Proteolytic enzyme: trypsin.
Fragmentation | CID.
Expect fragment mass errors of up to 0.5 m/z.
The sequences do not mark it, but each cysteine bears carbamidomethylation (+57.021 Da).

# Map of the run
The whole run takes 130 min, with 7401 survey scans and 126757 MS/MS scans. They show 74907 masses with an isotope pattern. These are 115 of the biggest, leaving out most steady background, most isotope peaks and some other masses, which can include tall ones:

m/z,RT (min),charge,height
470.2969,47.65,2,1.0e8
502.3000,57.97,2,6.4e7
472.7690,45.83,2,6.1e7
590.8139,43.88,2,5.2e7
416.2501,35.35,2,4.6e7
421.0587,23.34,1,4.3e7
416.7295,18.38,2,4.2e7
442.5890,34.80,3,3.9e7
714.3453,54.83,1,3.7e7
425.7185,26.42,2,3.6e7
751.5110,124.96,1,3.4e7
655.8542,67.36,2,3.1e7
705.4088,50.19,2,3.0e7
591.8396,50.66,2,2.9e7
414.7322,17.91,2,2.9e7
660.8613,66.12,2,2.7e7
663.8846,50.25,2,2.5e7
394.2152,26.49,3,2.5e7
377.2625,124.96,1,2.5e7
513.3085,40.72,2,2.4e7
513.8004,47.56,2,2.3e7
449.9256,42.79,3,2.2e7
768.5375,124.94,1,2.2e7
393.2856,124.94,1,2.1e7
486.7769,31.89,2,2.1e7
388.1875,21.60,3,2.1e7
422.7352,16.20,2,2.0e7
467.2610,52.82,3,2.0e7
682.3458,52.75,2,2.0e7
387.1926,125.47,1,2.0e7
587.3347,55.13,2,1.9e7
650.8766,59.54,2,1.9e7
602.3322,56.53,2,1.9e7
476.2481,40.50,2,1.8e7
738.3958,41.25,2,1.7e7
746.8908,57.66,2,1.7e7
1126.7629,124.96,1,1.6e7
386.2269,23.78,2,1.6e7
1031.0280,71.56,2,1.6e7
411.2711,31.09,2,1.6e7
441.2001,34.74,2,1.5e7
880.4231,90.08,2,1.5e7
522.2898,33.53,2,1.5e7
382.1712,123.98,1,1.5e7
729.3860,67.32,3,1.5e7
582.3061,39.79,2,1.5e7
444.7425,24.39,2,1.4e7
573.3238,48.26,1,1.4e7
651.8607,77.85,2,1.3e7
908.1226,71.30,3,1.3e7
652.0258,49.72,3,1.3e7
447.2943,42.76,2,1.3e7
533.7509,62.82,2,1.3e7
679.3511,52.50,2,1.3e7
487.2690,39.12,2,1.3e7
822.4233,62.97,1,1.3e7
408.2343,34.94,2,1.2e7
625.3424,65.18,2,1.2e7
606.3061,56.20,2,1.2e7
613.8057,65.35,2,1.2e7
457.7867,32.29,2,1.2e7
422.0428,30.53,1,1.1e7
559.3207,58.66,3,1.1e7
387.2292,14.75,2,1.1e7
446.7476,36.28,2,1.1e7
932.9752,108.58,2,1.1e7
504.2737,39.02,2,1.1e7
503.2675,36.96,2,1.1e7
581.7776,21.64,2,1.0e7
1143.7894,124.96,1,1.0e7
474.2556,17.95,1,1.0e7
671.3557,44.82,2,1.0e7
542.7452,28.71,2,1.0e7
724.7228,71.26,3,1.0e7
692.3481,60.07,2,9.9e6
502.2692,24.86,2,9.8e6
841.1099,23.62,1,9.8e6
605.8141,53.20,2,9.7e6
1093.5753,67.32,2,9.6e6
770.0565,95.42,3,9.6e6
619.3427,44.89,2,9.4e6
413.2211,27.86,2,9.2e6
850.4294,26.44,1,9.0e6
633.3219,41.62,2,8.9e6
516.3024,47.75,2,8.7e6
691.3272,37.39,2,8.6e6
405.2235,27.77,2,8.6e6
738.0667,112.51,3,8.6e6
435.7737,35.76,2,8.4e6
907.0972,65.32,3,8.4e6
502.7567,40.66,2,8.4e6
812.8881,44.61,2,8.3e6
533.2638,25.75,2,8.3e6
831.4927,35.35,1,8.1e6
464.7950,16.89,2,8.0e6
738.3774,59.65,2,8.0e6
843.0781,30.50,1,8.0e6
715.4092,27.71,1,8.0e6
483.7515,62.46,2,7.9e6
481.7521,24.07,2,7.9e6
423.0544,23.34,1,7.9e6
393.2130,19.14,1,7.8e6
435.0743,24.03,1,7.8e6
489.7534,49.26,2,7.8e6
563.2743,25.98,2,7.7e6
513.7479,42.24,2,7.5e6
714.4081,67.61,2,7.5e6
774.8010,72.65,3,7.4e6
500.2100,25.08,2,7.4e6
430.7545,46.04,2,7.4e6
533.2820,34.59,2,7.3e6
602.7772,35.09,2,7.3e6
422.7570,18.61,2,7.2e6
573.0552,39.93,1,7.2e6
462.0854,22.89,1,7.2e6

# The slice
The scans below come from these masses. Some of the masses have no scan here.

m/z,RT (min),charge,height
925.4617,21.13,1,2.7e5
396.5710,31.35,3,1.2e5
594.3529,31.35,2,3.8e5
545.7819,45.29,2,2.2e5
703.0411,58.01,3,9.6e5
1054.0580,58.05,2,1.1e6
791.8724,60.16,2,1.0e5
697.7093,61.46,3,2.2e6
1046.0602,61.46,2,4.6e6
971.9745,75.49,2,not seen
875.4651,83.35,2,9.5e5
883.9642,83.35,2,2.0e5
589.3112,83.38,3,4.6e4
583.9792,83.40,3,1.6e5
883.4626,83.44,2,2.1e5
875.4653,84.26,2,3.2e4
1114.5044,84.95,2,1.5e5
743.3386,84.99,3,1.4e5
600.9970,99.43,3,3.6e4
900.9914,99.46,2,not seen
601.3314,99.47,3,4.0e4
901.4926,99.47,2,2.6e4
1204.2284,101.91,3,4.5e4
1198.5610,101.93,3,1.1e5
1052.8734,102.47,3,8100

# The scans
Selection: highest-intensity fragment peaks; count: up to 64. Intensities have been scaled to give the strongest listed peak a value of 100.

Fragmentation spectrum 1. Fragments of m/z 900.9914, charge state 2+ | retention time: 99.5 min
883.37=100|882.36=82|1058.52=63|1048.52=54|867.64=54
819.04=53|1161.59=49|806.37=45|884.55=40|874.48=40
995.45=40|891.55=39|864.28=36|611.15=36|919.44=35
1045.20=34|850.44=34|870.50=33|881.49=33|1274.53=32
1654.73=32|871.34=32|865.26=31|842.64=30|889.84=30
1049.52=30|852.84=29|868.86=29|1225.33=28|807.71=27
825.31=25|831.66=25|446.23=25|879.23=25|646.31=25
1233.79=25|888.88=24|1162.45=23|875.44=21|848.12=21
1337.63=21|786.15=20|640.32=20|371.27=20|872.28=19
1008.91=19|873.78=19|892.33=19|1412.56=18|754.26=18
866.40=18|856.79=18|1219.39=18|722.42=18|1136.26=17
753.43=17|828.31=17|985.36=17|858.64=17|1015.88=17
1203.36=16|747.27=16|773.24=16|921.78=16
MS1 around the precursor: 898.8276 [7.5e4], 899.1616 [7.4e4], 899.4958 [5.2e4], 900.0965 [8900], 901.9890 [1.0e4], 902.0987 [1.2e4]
Fragment matches: 446.23 is y4, 646.31 is y6, 806.37 is y7, 919.44 is y8, 1048.52 is y9, 1161.59 is y10, 1274.53 is y11, 640.32 is b7, 753.43 is b8, 882.36 is b9, 995.45 is b10, 1412.56 is b14, 1654.73 is b16, 371.27 is y3-H2O, 1337.63 is b13-H2O, 891.55 is p-H2O²⁺, 1049.52 is y9 M+1, 1162.45 is y10 M+1
ID: AGVLDAILELCSLGELK
Estimated confidence: 0.99
Lower-ranked matches: none in contention

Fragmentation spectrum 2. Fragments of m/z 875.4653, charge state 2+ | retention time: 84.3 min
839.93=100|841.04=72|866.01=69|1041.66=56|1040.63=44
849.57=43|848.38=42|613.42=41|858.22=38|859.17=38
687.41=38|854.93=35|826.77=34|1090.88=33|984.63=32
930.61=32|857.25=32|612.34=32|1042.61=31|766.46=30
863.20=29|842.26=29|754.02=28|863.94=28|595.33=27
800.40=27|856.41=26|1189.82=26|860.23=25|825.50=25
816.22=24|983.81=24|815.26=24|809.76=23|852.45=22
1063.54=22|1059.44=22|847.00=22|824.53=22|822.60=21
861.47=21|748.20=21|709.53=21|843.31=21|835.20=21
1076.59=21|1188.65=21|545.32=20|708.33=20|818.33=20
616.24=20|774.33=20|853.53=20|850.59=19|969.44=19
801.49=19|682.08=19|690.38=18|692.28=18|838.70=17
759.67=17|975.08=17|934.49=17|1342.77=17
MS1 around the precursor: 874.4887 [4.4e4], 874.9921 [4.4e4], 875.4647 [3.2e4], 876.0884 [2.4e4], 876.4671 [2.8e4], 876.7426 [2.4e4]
Fragment matches: 545.32 is y5, 616.24 is y6, 687.41 is y7, 800.40 is y8, 984.63 is y10, 1342.77 is y13, 766.46 is b6, 1063.54 is b9, 1188.65 is b11-NH3
ID: FIFDQDIAIAAMGPIK
Estimated confidence: 0.90
Lower-ranked matches: none in contention

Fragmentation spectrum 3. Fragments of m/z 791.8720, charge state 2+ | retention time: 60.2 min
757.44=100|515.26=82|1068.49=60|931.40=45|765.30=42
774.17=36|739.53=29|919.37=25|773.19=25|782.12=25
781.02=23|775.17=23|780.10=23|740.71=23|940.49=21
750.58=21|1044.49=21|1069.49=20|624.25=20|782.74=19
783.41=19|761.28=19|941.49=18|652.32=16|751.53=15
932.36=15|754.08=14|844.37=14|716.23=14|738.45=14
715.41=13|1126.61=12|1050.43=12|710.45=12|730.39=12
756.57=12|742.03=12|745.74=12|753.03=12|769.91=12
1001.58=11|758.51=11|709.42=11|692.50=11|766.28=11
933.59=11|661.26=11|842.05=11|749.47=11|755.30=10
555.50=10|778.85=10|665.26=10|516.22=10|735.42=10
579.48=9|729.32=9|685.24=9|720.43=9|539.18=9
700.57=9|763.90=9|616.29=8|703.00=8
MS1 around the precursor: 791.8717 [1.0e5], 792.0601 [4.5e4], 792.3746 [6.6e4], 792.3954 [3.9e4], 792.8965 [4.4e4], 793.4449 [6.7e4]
Fragment matches: 515.26 is y4, 729.32 is y6, 844.37 is y7, 931.40 is y8, 1044.49 is y9, 539.18 is b4, 652.32 is b5, 1068.49 is b9, 1050.43 is b9-H2O, 516.22 is y4 M+1, 932.36 is y8 M+1, 1069.49 is b9 M+1
ID: LFDYISDDVPNER
Estimated confidence: 0.99
Lower-ranked matches: none in contention

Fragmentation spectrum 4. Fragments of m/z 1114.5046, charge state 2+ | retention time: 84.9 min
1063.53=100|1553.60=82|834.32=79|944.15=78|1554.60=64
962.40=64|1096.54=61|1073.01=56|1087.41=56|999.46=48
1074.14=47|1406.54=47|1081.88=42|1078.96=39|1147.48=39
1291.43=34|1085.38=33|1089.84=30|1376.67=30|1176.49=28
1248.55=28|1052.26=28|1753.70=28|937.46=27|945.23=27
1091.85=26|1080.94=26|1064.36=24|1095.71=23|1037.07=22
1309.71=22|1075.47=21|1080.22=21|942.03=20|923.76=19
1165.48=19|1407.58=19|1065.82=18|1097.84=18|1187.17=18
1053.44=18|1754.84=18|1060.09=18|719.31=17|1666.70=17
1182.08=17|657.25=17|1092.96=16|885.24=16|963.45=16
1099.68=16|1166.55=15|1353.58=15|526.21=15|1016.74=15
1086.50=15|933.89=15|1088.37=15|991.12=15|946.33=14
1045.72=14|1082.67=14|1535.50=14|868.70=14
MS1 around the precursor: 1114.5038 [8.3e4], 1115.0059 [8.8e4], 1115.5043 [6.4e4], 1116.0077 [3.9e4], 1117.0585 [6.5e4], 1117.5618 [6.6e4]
Fragment matches: 719.31 is y6, 834.32 is y7, 962.40 is y8, 1063.53 is y9, 1176.49 is y10, 1291.43 is y11, 1406.54 is y12, 1553.60 is y13, 1666.70 is y14, 1753.70 is y15, 999.46 is y17²⁺, 937.46 is b8, 1052.26 is b9, 1165.48 is b10, 657.25 is b6-H2O, 1147.48 is b10-H2O, 1248.55 is b11-H2O, 1376.67 is b12-H2O, 963.45 is y8 M+1, 1053.44 is b9 M+1, 1064.36 is y9 M+1, 1166.55 is b10 M+1, 1407.58 is y12 M+1, 1554.60 is y13 M+1, 1754.84 is y15 M+1
ID: TEIMSIFDDLTQDDQDSVR
Estimated confidence: 0.99
Lower-ranked matches: none in contention

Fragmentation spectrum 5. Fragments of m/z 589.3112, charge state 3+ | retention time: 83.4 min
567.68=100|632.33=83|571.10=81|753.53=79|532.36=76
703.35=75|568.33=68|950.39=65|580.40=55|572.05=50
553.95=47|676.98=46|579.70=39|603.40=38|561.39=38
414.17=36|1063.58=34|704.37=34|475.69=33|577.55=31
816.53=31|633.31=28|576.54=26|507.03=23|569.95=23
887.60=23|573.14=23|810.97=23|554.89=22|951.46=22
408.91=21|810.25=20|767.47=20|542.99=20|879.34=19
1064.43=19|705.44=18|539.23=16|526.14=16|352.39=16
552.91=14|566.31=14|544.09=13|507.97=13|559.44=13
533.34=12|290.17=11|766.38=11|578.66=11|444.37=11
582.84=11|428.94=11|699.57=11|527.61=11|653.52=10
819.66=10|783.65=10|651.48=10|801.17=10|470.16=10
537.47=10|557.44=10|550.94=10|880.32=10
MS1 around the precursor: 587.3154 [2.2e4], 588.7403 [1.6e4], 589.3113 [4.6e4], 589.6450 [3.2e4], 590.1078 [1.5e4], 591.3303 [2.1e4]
Compared with scan 2, the neutral mass is about 16.00 Da heavier. The peaks in common include that scan's b6 and b9. Shifted by that mass: that scan's y5 to 561.39, y6 to 632.33, y7 to 703.35, y8 to 816.53.
Fragment matches: 414.17 is y4, 561.39 is y5, 632.33 is y6, 703.35 is y7, 352.39 is y7²⁺, 816.53 is y8, 408.91 is y8²⁺, 887.60 is y9, 444.37 is y9²⁺, 753.53 is y14²⁺, 651.48 is b5, 766.38 is b6, 879.34 is b7, 950.39 is b8, 475.69 is b8²⁺, 1063.58 is b9, 532.36 is b9²⁺, 567.68 is b10²⁺, 603.40 is b11²⁺, 676.98 is b12²⁺, 810.25 is y15²⁺ or b15²⁺, 704.37 is y7 M+1, 880.32 is b7 M+1, 951.46 is b8 M+1, 1064.43 is b9 M+1
ID: FIFDQDIAIAAM(ox)GPIK
Estimated confidence: 0.99
Lower-ranked matches: none in contention

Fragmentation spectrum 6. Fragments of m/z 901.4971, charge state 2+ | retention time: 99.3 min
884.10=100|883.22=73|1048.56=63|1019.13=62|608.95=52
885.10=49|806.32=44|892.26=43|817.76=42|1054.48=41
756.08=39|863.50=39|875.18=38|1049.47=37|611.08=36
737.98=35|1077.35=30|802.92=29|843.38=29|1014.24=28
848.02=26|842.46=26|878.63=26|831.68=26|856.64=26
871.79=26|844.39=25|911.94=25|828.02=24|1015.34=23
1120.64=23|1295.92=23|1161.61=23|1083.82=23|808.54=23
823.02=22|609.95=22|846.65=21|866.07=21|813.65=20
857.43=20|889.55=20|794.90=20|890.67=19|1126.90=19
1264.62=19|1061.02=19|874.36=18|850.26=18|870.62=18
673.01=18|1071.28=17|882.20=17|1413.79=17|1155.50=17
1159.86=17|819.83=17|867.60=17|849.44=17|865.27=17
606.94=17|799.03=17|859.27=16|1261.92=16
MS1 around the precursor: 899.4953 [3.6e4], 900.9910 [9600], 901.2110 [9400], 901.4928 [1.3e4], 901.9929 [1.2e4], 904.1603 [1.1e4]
Fragment matches: 806.32 is y7, 1048.56 is y9, 1161.61 is y10, 1155.50 is b11, 892.26 is p-H2O²⁺, 1049.47 is y9 M+1
ID: AGVLDAILELCSLGELK selected as M+1
Estimated confidence: 0.35
Lower-ranked matches: LNIFRGSTNRHALFR, probability 0.05; something unlisted, probability 0.60
More than one sequence is compatible with the scan.

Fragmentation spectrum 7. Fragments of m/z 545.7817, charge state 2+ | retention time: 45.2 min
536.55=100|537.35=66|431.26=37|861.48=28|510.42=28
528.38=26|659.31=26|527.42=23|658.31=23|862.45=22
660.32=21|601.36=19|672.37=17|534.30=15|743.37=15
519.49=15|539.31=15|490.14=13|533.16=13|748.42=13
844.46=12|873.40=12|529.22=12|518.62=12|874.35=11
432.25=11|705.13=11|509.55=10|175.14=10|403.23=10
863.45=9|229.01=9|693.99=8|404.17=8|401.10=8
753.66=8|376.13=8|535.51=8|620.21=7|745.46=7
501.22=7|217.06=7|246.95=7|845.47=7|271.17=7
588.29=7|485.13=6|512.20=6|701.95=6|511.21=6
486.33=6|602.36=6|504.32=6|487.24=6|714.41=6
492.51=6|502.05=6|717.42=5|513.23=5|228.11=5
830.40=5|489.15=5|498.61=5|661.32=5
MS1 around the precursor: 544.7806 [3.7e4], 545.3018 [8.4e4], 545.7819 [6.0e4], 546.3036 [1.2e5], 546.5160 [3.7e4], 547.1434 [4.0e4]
Fragment matches: 431.26 is y4, 601.36 is y6, 672.37 is y7, 743.37 is y8, 844.46 is y9, 246.95 is b2, 490.14 is b5, 717.42 is b8, 830.40 is b9, 229.01 is b2-H2O, 401.10 is b4-H2O, 536.55 is p-H2O²⁺, 432.25 is y4 M+1, 602.36 is y6 M+1, 845.47 is y9 M+1
ID: DMTAAGLGLNK
Estimated confidence: 0.99
Lower-ranked matches: none in contention

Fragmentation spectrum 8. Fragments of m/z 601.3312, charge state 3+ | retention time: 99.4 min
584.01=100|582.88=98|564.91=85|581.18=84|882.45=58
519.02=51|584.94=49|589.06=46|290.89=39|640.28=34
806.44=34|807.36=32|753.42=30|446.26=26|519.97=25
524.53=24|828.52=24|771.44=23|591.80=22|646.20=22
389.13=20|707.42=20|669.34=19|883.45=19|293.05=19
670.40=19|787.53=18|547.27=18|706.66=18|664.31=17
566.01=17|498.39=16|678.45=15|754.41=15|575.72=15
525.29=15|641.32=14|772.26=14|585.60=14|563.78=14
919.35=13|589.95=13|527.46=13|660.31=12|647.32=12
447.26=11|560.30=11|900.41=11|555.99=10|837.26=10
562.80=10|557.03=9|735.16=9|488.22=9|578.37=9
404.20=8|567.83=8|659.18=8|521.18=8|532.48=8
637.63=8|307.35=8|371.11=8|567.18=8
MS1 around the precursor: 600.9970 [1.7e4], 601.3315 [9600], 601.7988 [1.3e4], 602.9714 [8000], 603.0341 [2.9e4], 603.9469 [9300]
Fragment matches: 389.13 is y3, 446.26 is y4, 646.20 is y6, 806.44 is y7, 581.18 is y10²⁺, 787.53 is y14²⁺, 640.28 is b7, 753.42 is b8, 882.45 is b9, 498.39 is b10²⁺, 578.37 is b11²⁺, 678.45 is b13²⁺, 771.44 is b15²⁺, 371.11 is y3-H2O, 641.32 is b7 M+1, 647.32 is y6 M+1, 754.41 is b8 M+1, 883.45 is b9 M+1
ID: AGVLDAILELCSLGELK selected as M+1
Estimated confidence: 0.99
Lower-ranked matches: none in contention

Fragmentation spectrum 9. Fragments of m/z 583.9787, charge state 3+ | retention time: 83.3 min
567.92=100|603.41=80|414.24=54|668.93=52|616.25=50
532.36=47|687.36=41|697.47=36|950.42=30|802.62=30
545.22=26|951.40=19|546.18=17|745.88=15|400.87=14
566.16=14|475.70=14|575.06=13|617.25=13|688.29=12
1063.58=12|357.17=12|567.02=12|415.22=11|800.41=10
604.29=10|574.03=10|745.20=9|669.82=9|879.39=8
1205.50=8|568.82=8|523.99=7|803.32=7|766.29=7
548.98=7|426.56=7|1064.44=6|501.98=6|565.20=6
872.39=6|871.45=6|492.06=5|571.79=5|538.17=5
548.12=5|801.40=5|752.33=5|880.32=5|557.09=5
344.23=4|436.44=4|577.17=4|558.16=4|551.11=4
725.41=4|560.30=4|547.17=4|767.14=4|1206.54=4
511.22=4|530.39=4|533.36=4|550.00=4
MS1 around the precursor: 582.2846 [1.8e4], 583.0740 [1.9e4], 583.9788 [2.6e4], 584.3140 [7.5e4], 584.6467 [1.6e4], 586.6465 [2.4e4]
Same neutral mass as scan 2, at another charge. Recurring here: scan 2's b6, b9, y5, y6, y7 and y8.
Fragment matches: 357.17 is y3, 414.24 is y4, 545.22 is y5, 616.25 is y6, 687.36 is y7, 344.23 is y7²⁺, 800.41 is y8, 400.87 is y8²⁺, 871.45 is y9, 436.44 is y9²⁺, 745.20 is y14²⁺, 766.29 is b6, 879.39 is b7, 950.42 is b8, 475.70 is b8²⁺, 1063.58 is b9, 532.36 is b9²⁺, 567.92 is b10²⁺, 1205.50 is b11, 603.41 is b11²⁺, 668.93 is b12²⁺, 697.47 is b13²⁺, 802.62 is b15²⁺, 415.22 is y4 M+1, 617.25 is y6 M+1, 688.29 is y7 M+1, 767.14 is b6 M+1, 801.40 is y8 M+1, 880.32 is b7 M+1, 951.40 is b8 M+1, 1064.44 is b9 M+1, 1206.54 is b11 M+1
ID: FIFDQDIAIAAMGPIK
Estimated confidence: 0.99
Lower-ranked matches: none in contention

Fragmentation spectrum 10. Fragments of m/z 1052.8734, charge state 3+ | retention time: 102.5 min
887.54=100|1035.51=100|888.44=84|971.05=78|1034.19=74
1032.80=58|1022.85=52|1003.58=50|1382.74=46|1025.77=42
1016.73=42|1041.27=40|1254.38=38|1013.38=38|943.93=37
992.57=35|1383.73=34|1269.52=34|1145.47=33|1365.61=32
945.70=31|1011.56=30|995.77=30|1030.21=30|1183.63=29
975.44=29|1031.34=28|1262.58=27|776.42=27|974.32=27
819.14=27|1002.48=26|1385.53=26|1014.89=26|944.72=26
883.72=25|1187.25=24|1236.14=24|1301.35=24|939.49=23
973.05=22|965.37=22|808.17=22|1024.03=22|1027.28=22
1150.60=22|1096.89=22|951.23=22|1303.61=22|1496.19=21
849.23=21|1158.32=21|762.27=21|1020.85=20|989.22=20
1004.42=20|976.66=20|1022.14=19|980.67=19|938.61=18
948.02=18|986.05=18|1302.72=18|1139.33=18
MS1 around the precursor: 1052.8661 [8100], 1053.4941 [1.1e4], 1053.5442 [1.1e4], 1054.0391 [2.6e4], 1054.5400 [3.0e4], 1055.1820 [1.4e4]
Fragment matches: 887.54 is y15²⁺, 943.93 is y16²⁺, 1025.77 is y17²⁺, 1382.74 is b13, 1383.73 is b13 M+1
ID: GVQPLLNGVLDYLPCPLEVENFALDQNK selected as M+1
Estimated confidence: 0.40
Lower-ranked matches: something unlisted, probability 0.60

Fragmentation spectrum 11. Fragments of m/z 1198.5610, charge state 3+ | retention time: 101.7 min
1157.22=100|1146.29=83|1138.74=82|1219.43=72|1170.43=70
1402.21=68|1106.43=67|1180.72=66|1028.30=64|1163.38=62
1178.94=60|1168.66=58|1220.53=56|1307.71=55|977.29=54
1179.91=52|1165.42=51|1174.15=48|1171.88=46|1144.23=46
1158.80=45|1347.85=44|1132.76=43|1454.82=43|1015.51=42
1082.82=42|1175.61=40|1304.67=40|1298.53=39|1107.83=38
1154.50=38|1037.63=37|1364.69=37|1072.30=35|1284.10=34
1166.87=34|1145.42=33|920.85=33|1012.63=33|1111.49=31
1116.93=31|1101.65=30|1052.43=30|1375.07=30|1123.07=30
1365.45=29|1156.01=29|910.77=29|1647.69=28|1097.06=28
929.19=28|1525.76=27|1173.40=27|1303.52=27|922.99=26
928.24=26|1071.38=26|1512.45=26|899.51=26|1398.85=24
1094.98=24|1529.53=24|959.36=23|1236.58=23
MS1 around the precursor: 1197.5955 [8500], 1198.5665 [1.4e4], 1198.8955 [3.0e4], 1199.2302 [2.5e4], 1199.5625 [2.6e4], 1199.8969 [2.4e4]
Fragment matches: 977.29 is y9, 1106.43 is y10, 1219.43 is y11, 1072.30 is y19²⁺, 1146.29 is y20²⁺, 1347.85 is y23²⁺, 1398.85 is y24²⁺, 1512.45 is y26²⁺, 1028.30 is b9, 1175.61 is b10, 1303.52 is b11, 1138.74 is b19²⁺, 959.36 is y9-H2O, 899.51 is y16²⁺ or b8, 1220.53 is y11 M+1
ID: SEILQNLTEFQFSCVMYNAVLENACSELGAR
Estimated confidence: 0.90
Lower-ranked matches: none in contention

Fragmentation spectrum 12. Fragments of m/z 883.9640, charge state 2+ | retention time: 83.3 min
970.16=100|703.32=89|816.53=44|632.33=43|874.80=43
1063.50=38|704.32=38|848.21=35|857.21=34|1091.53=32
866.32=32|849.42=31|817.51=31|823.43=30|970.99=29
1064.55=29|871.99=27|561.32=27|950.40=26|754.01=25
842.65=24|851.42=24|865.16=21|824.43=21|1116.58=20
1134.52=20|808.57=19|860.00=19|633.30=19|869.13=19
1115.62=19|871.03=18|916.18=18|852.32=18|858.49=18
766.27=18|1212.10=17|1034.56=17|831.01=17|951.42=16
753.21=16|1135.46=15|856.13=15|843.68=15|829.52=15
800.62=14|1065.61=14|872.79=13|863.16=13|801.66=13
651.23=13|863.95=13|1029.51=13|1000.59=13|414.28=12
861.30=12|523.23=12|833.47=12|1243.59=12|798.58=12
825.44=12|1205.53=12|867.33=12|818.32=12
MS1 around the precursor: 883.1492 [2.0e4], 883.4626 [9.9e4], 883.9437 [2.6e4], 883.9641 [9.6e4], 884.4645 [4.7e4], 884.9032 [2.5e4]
Fragment matches: 414.28 is y4, 561.32 is y5, 632.33 is y6, 703.32 is y7, 816.53 is y8, 1000.59 is y10, 1115.62 is y11, 1243.59 is y12, 523.23 is b4, 651.23 is b5, 766.27 is b6, 950.40 is b8, 1063.50 is b9, 1134.52 is b10, 1205.53 is b11, 861.30 is b7-H2O, 1116.58 is b10-H2O, 851.42 is a7, 874.80 is p-H2O²⁺, 704.32 is y7 M+1, 951.42 is b8 M+1, 1064.55 is b9 M+1, 1135.46 is b10 M+1
ID: FIFDQDIAIAAM(ox)GPIK selected as M+1
Estimated confidence: 0.99
Lower-ranked matches: none in contention

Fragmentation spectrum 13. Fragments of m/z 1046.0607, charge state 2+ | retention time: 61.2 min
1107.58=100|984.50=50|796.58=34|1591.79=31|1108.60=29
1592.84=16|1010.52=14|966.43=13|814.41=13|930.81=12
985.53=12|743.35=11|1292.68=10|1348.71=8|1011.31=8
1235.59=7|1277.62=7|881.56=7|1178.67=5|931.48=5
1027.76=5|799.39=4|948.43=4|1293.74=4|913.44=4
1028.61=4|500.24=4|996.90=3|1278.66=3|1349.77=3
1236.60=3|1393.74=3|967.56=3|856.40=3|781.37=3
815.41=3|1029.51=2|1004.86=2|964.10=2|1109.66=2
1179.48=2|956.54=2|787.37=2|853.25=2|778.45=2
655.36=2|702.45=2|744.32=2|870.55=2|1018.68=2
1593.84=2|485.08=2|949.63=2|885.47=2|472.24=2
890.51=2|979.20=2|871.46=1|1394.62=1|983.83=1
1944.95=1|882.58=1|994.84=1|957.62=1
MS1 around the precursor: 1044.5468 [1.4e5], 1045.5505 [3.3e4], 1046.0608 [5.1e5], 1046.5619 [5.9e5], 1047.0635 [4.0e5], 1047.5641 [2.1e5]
Fragment matches: 743.35 is y7, 814.41 is y8, 1010.52 is y10, 1107.58 is y11, 1235.59 is y13, 1292.68 is y14, 1393.74 is y15, 1591.79 is y17, 796.58 is y17²⁺, 881.56 is y19²⁺, 930.81 is y20²⁺, 500.24 is b5, 799.39 is b8, 856.40 is b9, 984.50 is b11, 1277.62 is b14, 1348.71 is b15, 1944.95 is b21, 787.37 is y17-H2O²⁺, 781.37 is b8-H2O, 966.43 is b11-H2O, 956.54 is a11, 744.32 is y7 M+1, 815.41 is y8 M+1, 967.56 is b11-H2O M+1, 985.53 is b11 M+1, 1108.60 is y11 M+1, 1236.60 is y13 M+1, 1278.66 is b14 M+1, 1293.74 is y14 M+1, 1349.77 is b15 M+1, 1394.62 is y15 M+1, 1592.84 is y17 M+1
ID: VMVGLPTTGGAPPVAPVEEAAK
Estimated confidence: 0.99
Lower-ranked matches: none in contention

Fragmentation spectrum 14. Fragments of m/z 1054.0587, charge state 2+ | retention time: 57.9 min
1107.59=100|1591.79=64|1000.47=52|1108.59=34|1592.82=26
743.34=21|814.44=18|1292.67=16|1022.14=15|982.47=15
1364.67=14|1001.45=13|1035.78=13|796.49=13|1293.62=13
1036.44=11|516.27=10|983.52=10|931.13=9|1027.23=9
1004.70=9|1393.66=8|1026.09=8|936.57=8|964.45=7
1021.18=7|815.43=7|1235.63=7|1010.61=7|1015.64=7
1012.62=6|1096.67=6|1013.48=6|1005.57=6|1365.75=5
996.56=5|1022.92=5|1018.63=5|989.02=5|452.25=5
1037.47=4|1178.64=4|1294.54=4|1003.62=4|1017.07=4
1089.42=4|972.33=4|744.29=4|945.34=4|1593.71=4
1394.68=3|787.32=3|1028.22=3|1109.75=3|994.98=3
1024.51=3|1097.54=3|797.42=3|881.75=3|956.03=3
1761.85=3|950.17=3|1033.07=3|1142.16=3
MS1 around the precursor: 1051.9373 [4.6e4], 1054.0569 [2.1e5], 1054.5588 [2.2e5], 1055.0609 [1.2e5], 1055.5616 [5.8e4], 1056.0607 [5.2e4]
Compared with scan 13, this peptide measures about 16.00 Da heavier. The peaks in common include scan 13's y10, y11, y13, y14, y15, y17, y17²⁺ and y20²⁺. Moved by the same mass: that scan's b5 to 516.27, b8 to 815.43, b11 to 1000.47, b15 to 1364.67.
Fragment matches: 743.34 is y7, 814.44 is y8, 1010.61 is y10, 1107.59 is y11, 1178.64 is y12, 1235.63 is y13, 1292.67 is y14, 1393.66 is y15, 1591.79 is y17, 796.49 is y17²⁺, 1761.85 is y19, 931.13 is y20²⁺, 1004.70 is y21²⁺, 516.27 is b5, 815.43 is b8, 1000.47 is b11, 1097.54 is b12, 1364.67 is b15, 982.47 is b11-H2O, 744.29 is y7 M+1, 983.52 is b11-H2O M+1, 1001.45 is b11 M+1, 1108.59 is y11 M+1, 1365.75 is b15 M+1, 1394.68 is y15 M+1, 1592.82 is y17 M+1
ID: VM(ox)VGLPTTGGAPPVAPVEEAAK
Estimated confidence: 0.99
Lower-ranked matches: none in contention

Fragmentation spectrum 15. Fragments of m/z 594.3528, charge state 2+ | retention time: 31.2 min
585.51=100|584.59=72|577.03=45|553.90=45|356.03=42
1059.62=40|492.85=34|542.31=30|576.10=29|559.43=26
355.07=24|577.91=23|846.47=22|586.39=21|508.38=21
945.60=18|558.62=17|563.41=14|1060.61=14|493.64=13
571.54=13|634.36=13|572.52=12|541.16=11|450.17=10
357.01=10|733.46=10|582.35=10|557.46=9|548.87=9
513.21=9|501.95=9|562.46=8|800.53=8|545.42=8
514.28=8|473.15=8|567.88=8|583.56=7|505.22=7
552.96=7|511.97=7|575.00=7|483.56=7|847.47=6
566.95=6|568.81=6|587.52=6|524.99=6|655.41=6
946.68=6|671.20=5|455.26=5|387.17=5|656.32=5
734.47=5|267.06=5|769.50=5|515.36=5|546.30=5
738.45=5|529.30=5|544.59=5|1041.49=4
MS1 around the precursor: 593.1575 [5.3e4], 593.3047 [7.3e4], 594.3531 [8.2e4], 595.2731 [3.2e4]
Fragment matches: 450.17 is y4, 563.41 is y5, 634.36 is y6, 733.46 is y7, 846.47 is y8, 945.60 is y9, 1059.62 is y10, 455.26 is b4, 738.45 is b7, 585.51 is p-H2O²⁺, 734.47 is y7 M+1, 847.47 is y8 M+1, 946.68 is y9 M+1, 1060.61 is y10 M+1
ID: KNVIVAITSDK
Estimated confidence: 0.99
Lower-ranked matches: none in contention

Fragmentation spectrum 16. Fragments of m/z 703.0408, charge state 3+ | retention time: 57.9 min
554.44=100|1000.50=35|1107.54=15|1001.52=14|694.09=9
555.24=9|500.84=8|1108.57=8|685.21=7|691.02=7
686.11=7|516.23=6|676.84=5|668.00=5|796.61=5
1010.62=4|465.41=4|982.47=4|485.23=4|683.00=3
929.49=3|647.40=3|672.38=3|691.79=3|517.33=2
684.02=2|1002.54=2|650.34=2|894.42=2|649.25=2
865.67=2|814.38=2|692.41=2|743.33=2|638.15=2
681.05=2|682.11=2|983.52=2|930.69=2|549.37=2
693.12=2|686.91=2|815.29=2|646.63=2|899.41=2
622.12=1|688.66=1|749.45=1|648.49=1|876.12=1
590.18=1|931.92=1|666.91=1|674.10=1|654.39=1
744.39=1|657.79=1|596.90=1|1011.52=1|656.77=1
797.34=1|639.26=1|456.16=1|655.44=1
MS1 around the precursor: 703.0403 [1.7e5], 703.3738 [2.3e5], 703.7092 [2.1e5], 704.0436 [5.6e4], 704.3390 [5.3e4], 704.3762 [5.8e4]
The same neutral mass as scan 14, at another charge and at about the same time. The peaks in common include that scan's b5, b11, y7, y8, y10, y11 and y17²⁺.
Fragment matches: 743.33 is y7, 814.38 is y8, 1010.62 is y10, 1107.54 is y11, 554.44 is y11²⁺, 796.61 is y17²⁺, 516.23 is b5, 929.49 is b10, 1000.50 is b11, 500.84 is b11²⁺, 683.00 is b15²⁺, 982.47 is b11-H2O, 517.33 is b5 M+1, 744.39 is y7 M+1, 983.52 is b11-H2O M+1, 1001.52 is b11 M+1, 1011.52 is y10 M+1, 1108.57 is y11 M+1
ID: VM(ox)VGLPTTGGAPPVAPVEEAAK
Estimated confidence: 0.90
Lower-ranked matches: none in contention

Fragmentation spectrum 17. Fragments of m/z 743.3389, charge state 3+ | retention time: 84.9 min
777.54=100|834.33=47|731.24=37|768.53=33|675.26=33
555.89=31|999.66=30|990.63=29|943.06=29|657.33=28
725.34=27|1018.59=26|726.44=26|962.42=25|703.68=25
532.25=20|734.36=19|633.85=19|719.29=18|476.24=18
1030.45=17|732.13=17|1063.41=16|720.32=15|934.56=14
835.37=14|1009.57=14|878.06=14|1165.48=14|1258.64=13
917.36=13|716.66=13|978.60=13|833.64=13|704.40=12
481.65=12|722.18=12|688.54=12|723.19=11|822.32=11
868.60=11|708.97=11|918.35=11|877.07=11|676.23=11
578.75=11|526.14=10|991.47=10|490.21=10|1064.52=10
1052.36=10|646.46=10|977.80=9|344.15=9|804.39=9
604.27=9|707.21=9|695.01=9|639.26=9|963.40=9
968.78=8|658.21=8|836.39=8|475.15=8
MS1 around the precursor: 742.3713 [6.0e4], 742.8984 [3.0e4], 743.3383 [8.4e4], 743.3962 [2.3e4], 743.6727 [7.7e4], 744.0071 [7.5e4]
The same neutral mass as scan 4, in a different charge state and at about the same time. Recurring here: scan 4's b9, b10, y6, y7, y8, y9 and y17²⁺.
Fragment matches: 476.24 is y4, 604.27 is y5, 719.29 is y6, 834.33 is y7, 962.42 is y8, 481.65 is y8²⁺, 1063.41 is y9, 532.25 is y9²⁺, 646.46 is y11²⁺, 703.68 is y12²⁺, 777.54 is y13²⁺, 943.06 is y16²⁺, 999.66 is y17²⁺, 344.15 is b3, 475.15 is b4, 675.26 is b6, 822.32 is b7, 1052.36 is b9, 1165.48 is b10, 633.85 is b11²⁺, 877.07 is b15²⁺, 977.80 is b17²⁺, 768.53 is y13-H2O²⁺, 657.33 is b6-H2O, 804.39 is b7-H2O, 1018.59 is b18-H2O²⁺, 658.21 is b6-H2O M+1, 676.23 is b6 M+1, 835.37 is y7 M+1, 963.40 is y8 M+1, 1064.52 is y9 M+1
ID: TEIMSIFDDLTQDDQDSVR
Estimated confidence: 0.99
Lower-ranked matches: none in contention

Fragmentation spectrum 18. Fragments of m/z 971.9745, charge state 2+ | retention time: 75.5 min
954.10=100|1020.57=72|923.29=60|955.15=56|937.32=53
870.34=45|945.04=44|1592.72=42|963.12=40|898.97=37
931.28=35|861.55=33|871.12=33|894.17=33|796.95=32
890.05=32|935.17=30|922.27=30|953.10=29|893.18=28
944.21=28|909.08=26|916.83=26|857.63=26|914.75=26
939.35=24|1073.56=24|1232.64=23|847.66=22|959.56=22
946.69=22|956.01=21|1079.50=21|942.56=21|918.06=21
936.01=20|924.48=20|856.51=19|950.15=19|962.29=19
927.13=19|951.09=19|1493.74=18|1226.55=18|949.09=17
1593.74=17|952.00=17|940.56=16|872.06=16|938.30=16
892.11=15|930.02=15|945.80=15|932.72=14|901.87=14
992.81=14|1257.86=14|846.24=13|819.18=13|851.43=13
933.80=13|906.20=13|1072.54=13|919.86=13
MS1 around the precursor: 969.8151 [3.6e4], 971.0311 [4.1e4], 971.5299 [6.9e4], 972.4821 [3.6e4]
Fragment matches: 923.29 is y8, 1079.50 is y9, 1226.55 is y10, 893.18 is y15²⁺, 1020.57 is b9, 1232.64 is b11, 1493.74 is b13, 1592.72 is b14, 796.95 is b14²⁺, 870.34 is b15²⁺, 898.97 is b16²⁺, 963.12 is p-H2O²⁺, 924.48 is y8 M+1, 1593.74 is b14 M+1
ID: TGPYGQIFRPDNFVFGQ
Estimated confidence: 0.99
Lower-ranked matches: none in contention

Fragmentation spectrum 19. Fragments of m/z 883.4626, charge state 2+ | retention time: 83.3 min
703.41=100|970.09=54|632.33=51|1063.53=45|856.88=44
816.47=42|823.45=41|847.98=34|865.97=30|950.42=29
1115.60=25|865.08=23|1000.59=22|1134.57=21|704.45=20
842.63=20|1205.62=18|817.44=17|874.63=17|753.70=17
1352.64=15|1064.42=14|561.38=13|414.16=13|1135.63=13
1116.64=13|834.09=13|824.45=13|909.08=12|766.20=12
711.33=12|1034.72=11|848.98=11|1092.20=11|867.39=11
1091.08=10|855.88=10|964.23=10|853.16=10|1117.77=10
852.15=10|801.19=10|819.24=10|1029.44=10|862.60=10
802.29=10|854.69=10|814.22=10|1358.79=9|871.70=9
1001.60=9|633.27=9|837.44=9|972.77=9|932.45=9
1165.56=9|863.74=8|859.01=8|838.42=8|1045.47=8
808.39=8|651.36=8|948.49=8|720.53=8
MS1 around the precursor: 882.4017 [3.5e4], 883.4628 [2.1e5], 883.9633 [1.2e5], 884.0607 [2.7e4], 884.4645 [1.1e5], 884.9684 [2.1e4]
The same neutral mass as scan 5, at another charge and at about the same time. The peaks in common include that scan's b6, b8, b9, y4, y5, y6, y7 and y8.
Fragment matches: 414.16 is y4, 561.38 is y5, 632.33 is y6, 703.41 is y7, 816.47 is y8, 1000.59 is y10, 1115.60 is y11, 1358.79 is y13, 651.36 is b5, 766.20 is b6, 950.42 is b8, 1063.53 is b9, 1134.57 is b10, 1205.62 is b11, 1352.64 is b12, 932.45 is b8-H2O, 1045.47 is b9-H2O, 874.63 is p-H2O²⁺, 704.45 is y7 M+1, 817.44 is y8 M+1, 1001.60 is y10 M+1, 1064.42 is b9 M+1, 1116.64 is y11 M+1, 1135.63 is b10 M+1
ID: FIFDQDIAIAAM(ox)GPIK
Estimated confidence: 0.98
Lower-ranked matches: none in contention

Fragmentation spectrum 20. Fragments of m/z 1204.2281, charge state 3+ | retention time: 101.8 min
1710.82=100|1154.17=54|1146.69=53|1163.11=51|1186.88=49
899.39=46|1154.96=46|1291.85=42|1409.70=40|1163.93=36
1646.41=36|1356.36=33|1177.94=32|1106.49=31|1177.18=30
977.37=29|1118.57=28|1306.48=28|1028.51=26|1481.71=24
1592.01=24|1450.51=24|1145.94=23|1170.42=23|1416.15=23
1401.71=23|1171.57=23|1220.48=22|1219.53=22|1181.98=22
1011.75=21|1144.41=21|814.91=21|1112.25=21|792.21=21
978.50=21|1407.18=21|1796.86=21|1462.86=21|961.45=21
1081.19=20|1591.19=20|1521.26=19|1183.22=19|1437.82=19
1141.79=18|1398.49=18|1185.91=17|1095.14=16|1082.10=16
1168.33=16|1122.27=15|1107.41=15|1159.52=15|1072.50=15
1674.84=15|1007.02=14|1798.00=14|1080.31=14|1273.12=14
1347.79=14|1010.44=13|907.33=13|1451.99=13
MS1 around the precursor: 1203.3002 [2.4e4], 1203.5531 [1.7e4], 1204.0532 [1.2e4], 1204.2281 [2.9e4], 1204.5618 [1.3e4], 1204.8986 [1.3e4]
Fragment matches: 792.21 is y7, 977.37 is y9, 1106.49 is y10, 1219.53 is y11, 907.33 is y16²⁺, 1080.31 is y19²⁺, 1154.17 is y20²⁺, 1291.85 is y22²⁺, 1356.36 is y23²⁺, 899.39 is b8, 1028.51 is b9, 1450.51 is b12, 1796.86 is b15, 1146.69 is b19²⁺, 1409.70 is b24²⁺, 1010.44 is b9-H2O, 978.50 is y9 M+1, 1107.41 is y10 M+1, 1798.00 is b15 M+1
ID: SEILQNLTEFQFSCVM(ox)YNAVLENACSELGAR selected as M+1
Estimated confidence: 0.90
Lower-ranked matches: none in contention

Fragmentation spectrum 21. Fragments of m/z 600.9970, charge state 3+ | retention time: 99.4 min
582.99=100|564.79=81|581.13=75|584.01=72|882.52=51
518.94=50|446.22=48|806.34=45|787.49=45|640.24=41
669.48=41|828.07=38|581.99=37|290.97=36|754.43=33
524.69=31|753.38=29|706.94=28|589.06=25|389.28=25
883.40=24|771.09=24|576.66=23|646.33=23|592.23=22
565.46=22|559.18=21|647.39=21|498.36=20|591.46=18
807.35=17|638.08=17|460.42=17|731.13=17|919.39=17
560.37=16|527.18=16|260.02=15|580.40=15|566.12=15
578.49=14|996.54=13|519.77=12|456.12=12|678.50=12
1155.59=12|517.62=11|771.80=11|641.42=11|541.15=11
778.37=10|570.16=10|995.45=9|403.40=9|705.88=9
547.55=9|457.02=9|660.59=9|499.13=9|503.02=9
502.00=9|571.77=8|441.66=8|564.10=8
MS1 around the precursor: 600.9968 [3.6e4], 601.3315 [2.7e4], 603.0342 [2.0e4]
The same neutral mass as scan 1, at another charge and at about the same time. Recurring here: that scan's b7, b8, b9, b10, y4, y6, y7 and y8.
Fragment matches: 260.02 is y2, 389.28 is y3, 446.22 is y4, 559.18 is y5, 646.33 is y6, 806.34 is y7, 919.39 is y8, 460.42 is y8²⁺, 524.69 is y9²⁺, 581.13 is y10²⁺, 638.08 is y11²⁺, 731.13 is y13²⁺, 787.49 is y14²⁺, 456.12 is b5, 527.18 is b6, 640.24 is b7, 753.38 is b8, 882.52 is b9, 441.66 is b9²⁺, 995.45 is b10, 498.36 is b10²⁺, 1155.59 is b11, 578.49 is b11²⁺, 678.50 is b13²⁺, 706.94 is b14²⁺, 828.07 is b16²⁺, 669.48 is b13-H2O²⁺, 641.42 is b7 M+1, 807.35 is y7 M+1, 883.40 is b9 M+1
ID: AGVLDAILELCSLGELK
Estimated confidence: 0.99
Lower-ranked matches: none in contention

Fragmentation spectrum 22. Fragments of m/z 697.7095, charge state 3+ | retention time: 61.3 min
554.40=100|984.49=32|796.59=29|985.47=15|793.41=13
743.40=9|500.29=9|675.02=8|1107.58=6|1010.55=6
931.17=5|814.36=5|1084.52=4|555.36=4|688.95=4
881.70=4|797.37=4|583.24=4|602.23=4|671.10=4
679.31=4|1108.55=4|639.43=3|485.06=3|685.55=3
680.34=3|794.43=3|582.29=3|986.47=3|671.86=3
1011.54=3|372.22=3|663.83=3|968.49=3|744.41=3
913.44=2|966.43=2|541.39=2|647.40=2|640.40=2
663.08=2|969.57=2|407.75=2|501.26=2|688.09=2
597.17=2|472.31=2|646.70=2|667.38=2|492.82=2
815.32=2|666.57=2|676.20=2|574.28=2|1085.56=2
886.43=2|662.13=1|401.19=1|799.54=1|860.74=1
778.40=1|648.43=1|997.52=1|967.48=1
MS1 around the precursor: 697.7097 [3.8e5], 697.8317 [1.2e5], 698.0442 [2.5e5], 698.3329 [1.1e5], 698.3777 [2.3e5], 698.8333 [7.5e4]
The same neutral mass as scan 13, at another charge and at about the same time. Shared peaks include that scan's b11, y7, y8, y10, y11, y17²⁺, y19²⁺ and y20²⁺.
Fragment matches: 743.40 is y7, 372.22 is y7²⁺, 814.36 is y8, 407.75 is y8²⁺, 1010.55 is y10, 1107.58 is y11, 554.40 is y11²⁺, 796.59 is y17²⁺, 881.70 is y19²⁺, 931.17 is y20²⁺, 500.29 is b5, 984.49 is b11, 541.39 is b12²⁺, 639.43 is b14²⁺, 501.26 is b5 M+1, 744.41 is y7 M+1, 815.32 is y8 M+1, 985.47 is b11 M+1, 1011.54 is y10 M+1, 1108.55 is y11 M+1
ID: VMVGLPTTGGAPPVAPVEEAAK
Estimated confidence: 0.99
Lower-ranked matches: none in contention

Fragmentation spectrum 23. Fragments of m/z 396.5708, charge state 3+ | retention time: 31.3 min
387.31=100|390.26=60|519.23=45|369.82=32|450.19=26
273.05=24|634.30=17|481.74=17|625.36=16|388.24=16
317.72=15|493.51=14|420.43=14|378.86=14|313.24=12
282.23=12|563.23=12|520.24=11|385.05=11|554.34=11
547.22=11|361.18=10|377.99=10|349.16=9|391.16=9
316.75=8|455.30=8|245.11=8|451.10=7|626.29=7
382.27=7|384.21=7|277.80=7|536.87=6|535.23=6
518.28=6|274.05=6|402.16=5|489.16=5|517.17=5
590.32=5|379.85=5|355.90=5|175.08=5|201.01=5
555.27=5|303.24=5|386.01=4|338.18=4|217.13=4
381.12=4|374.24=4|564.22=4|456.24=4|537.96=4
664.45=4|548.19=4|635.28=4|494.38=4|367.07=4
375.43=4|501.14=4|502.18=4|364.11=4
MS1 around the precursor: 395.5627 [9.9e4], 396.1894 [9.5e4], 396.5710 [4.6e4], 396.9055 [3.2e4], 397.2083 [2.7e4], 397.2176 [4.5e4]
Same neutral mass as scan 15, at another charge and at about the same time. Recurring here: that scan's b4, y4, y5 and y6.
Fragment matches: 349.16 is y3, 450.19 is y4, 563.23 is y5, 282.23 is y5²⁺, 634.30 is y6, 317.72 is y6²⁺, 455.30 is b4, 554.34 is b5, 625.36 is b6, 313.24 is b6²⁺, 369.82 is b7²⁺, 420.43 is b8²⁺, 245.11 is y2-NH3, 451.10 is y4 M+1, 555.27 is b5 M+1, 564.22 is y5 M+1, 626.29 is b6 M+1, 635.28 is y6 M+1
ID: KNVIVAITSDK
Estimated confidence: 0.98
Lower-ranked matches: none in contention

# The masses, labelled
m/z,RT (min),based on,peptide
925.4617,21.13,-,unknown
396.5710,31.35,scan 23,KNVIVAITSDK
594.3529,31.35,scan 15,KNVIVAITSDK
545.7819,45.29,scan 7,DMTAAGLGLNK
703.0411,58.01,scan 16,VM(ox)VGLPTTGGAPPVAPVEEAAK
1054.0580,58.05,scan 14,VM(ox)VGLPTTGGAPPVAPVEEAAK
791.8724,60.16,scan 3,LFDYISDDVPNER
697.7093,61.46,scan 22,VMVGLPTTGGAPPVAPVEEAAK
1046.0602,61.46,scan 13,VMVGLPTTGGAPPVAPVEEAAK
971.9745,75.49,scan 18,TGPYGQIFRPDNFVFGQ
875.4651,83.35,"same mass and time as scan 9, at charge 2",FIFDQDIAIAAMGPIK
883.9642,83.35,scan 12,FIFDQDIAIAAM(ox)GPIK selected as M+1
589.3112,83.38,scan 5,FIFDQDIAIAAM(ox)GPIK
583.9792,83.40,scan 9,FIFDQDIAIAAMGPIK
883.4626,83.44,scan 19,FIFDQDIAIAAM(ox)GPIK
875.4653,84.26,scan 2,FIFDQDIAIAAMGPIK
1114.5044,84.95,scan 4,TEIMSIFDDLTQDDQDSVR
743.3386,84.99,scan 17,TEIMSIFDDLTQDDQDSVR
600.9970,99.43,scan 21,AGVLDAILELCSLGELK
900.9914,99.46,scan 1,AGVLDAILELCSLGELK
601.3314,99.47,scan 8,AGVLDAILELCSLGELK selected as M+1
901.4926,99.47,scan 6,AGVLDAILELCSLGELK selected as M+1 (only a guess)
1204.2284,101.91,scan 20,SEILQNLTEFQFSCVM(ox)YNAVLENACSELGAR selected as M+1
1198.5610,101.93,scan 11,SEILQNLTEFQFSCVMYNAVLENACSELGAR
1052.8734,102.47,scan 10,GVQPLLNGVLDYLPCPLEVENFALDQNK selected as M+1 (only a guess)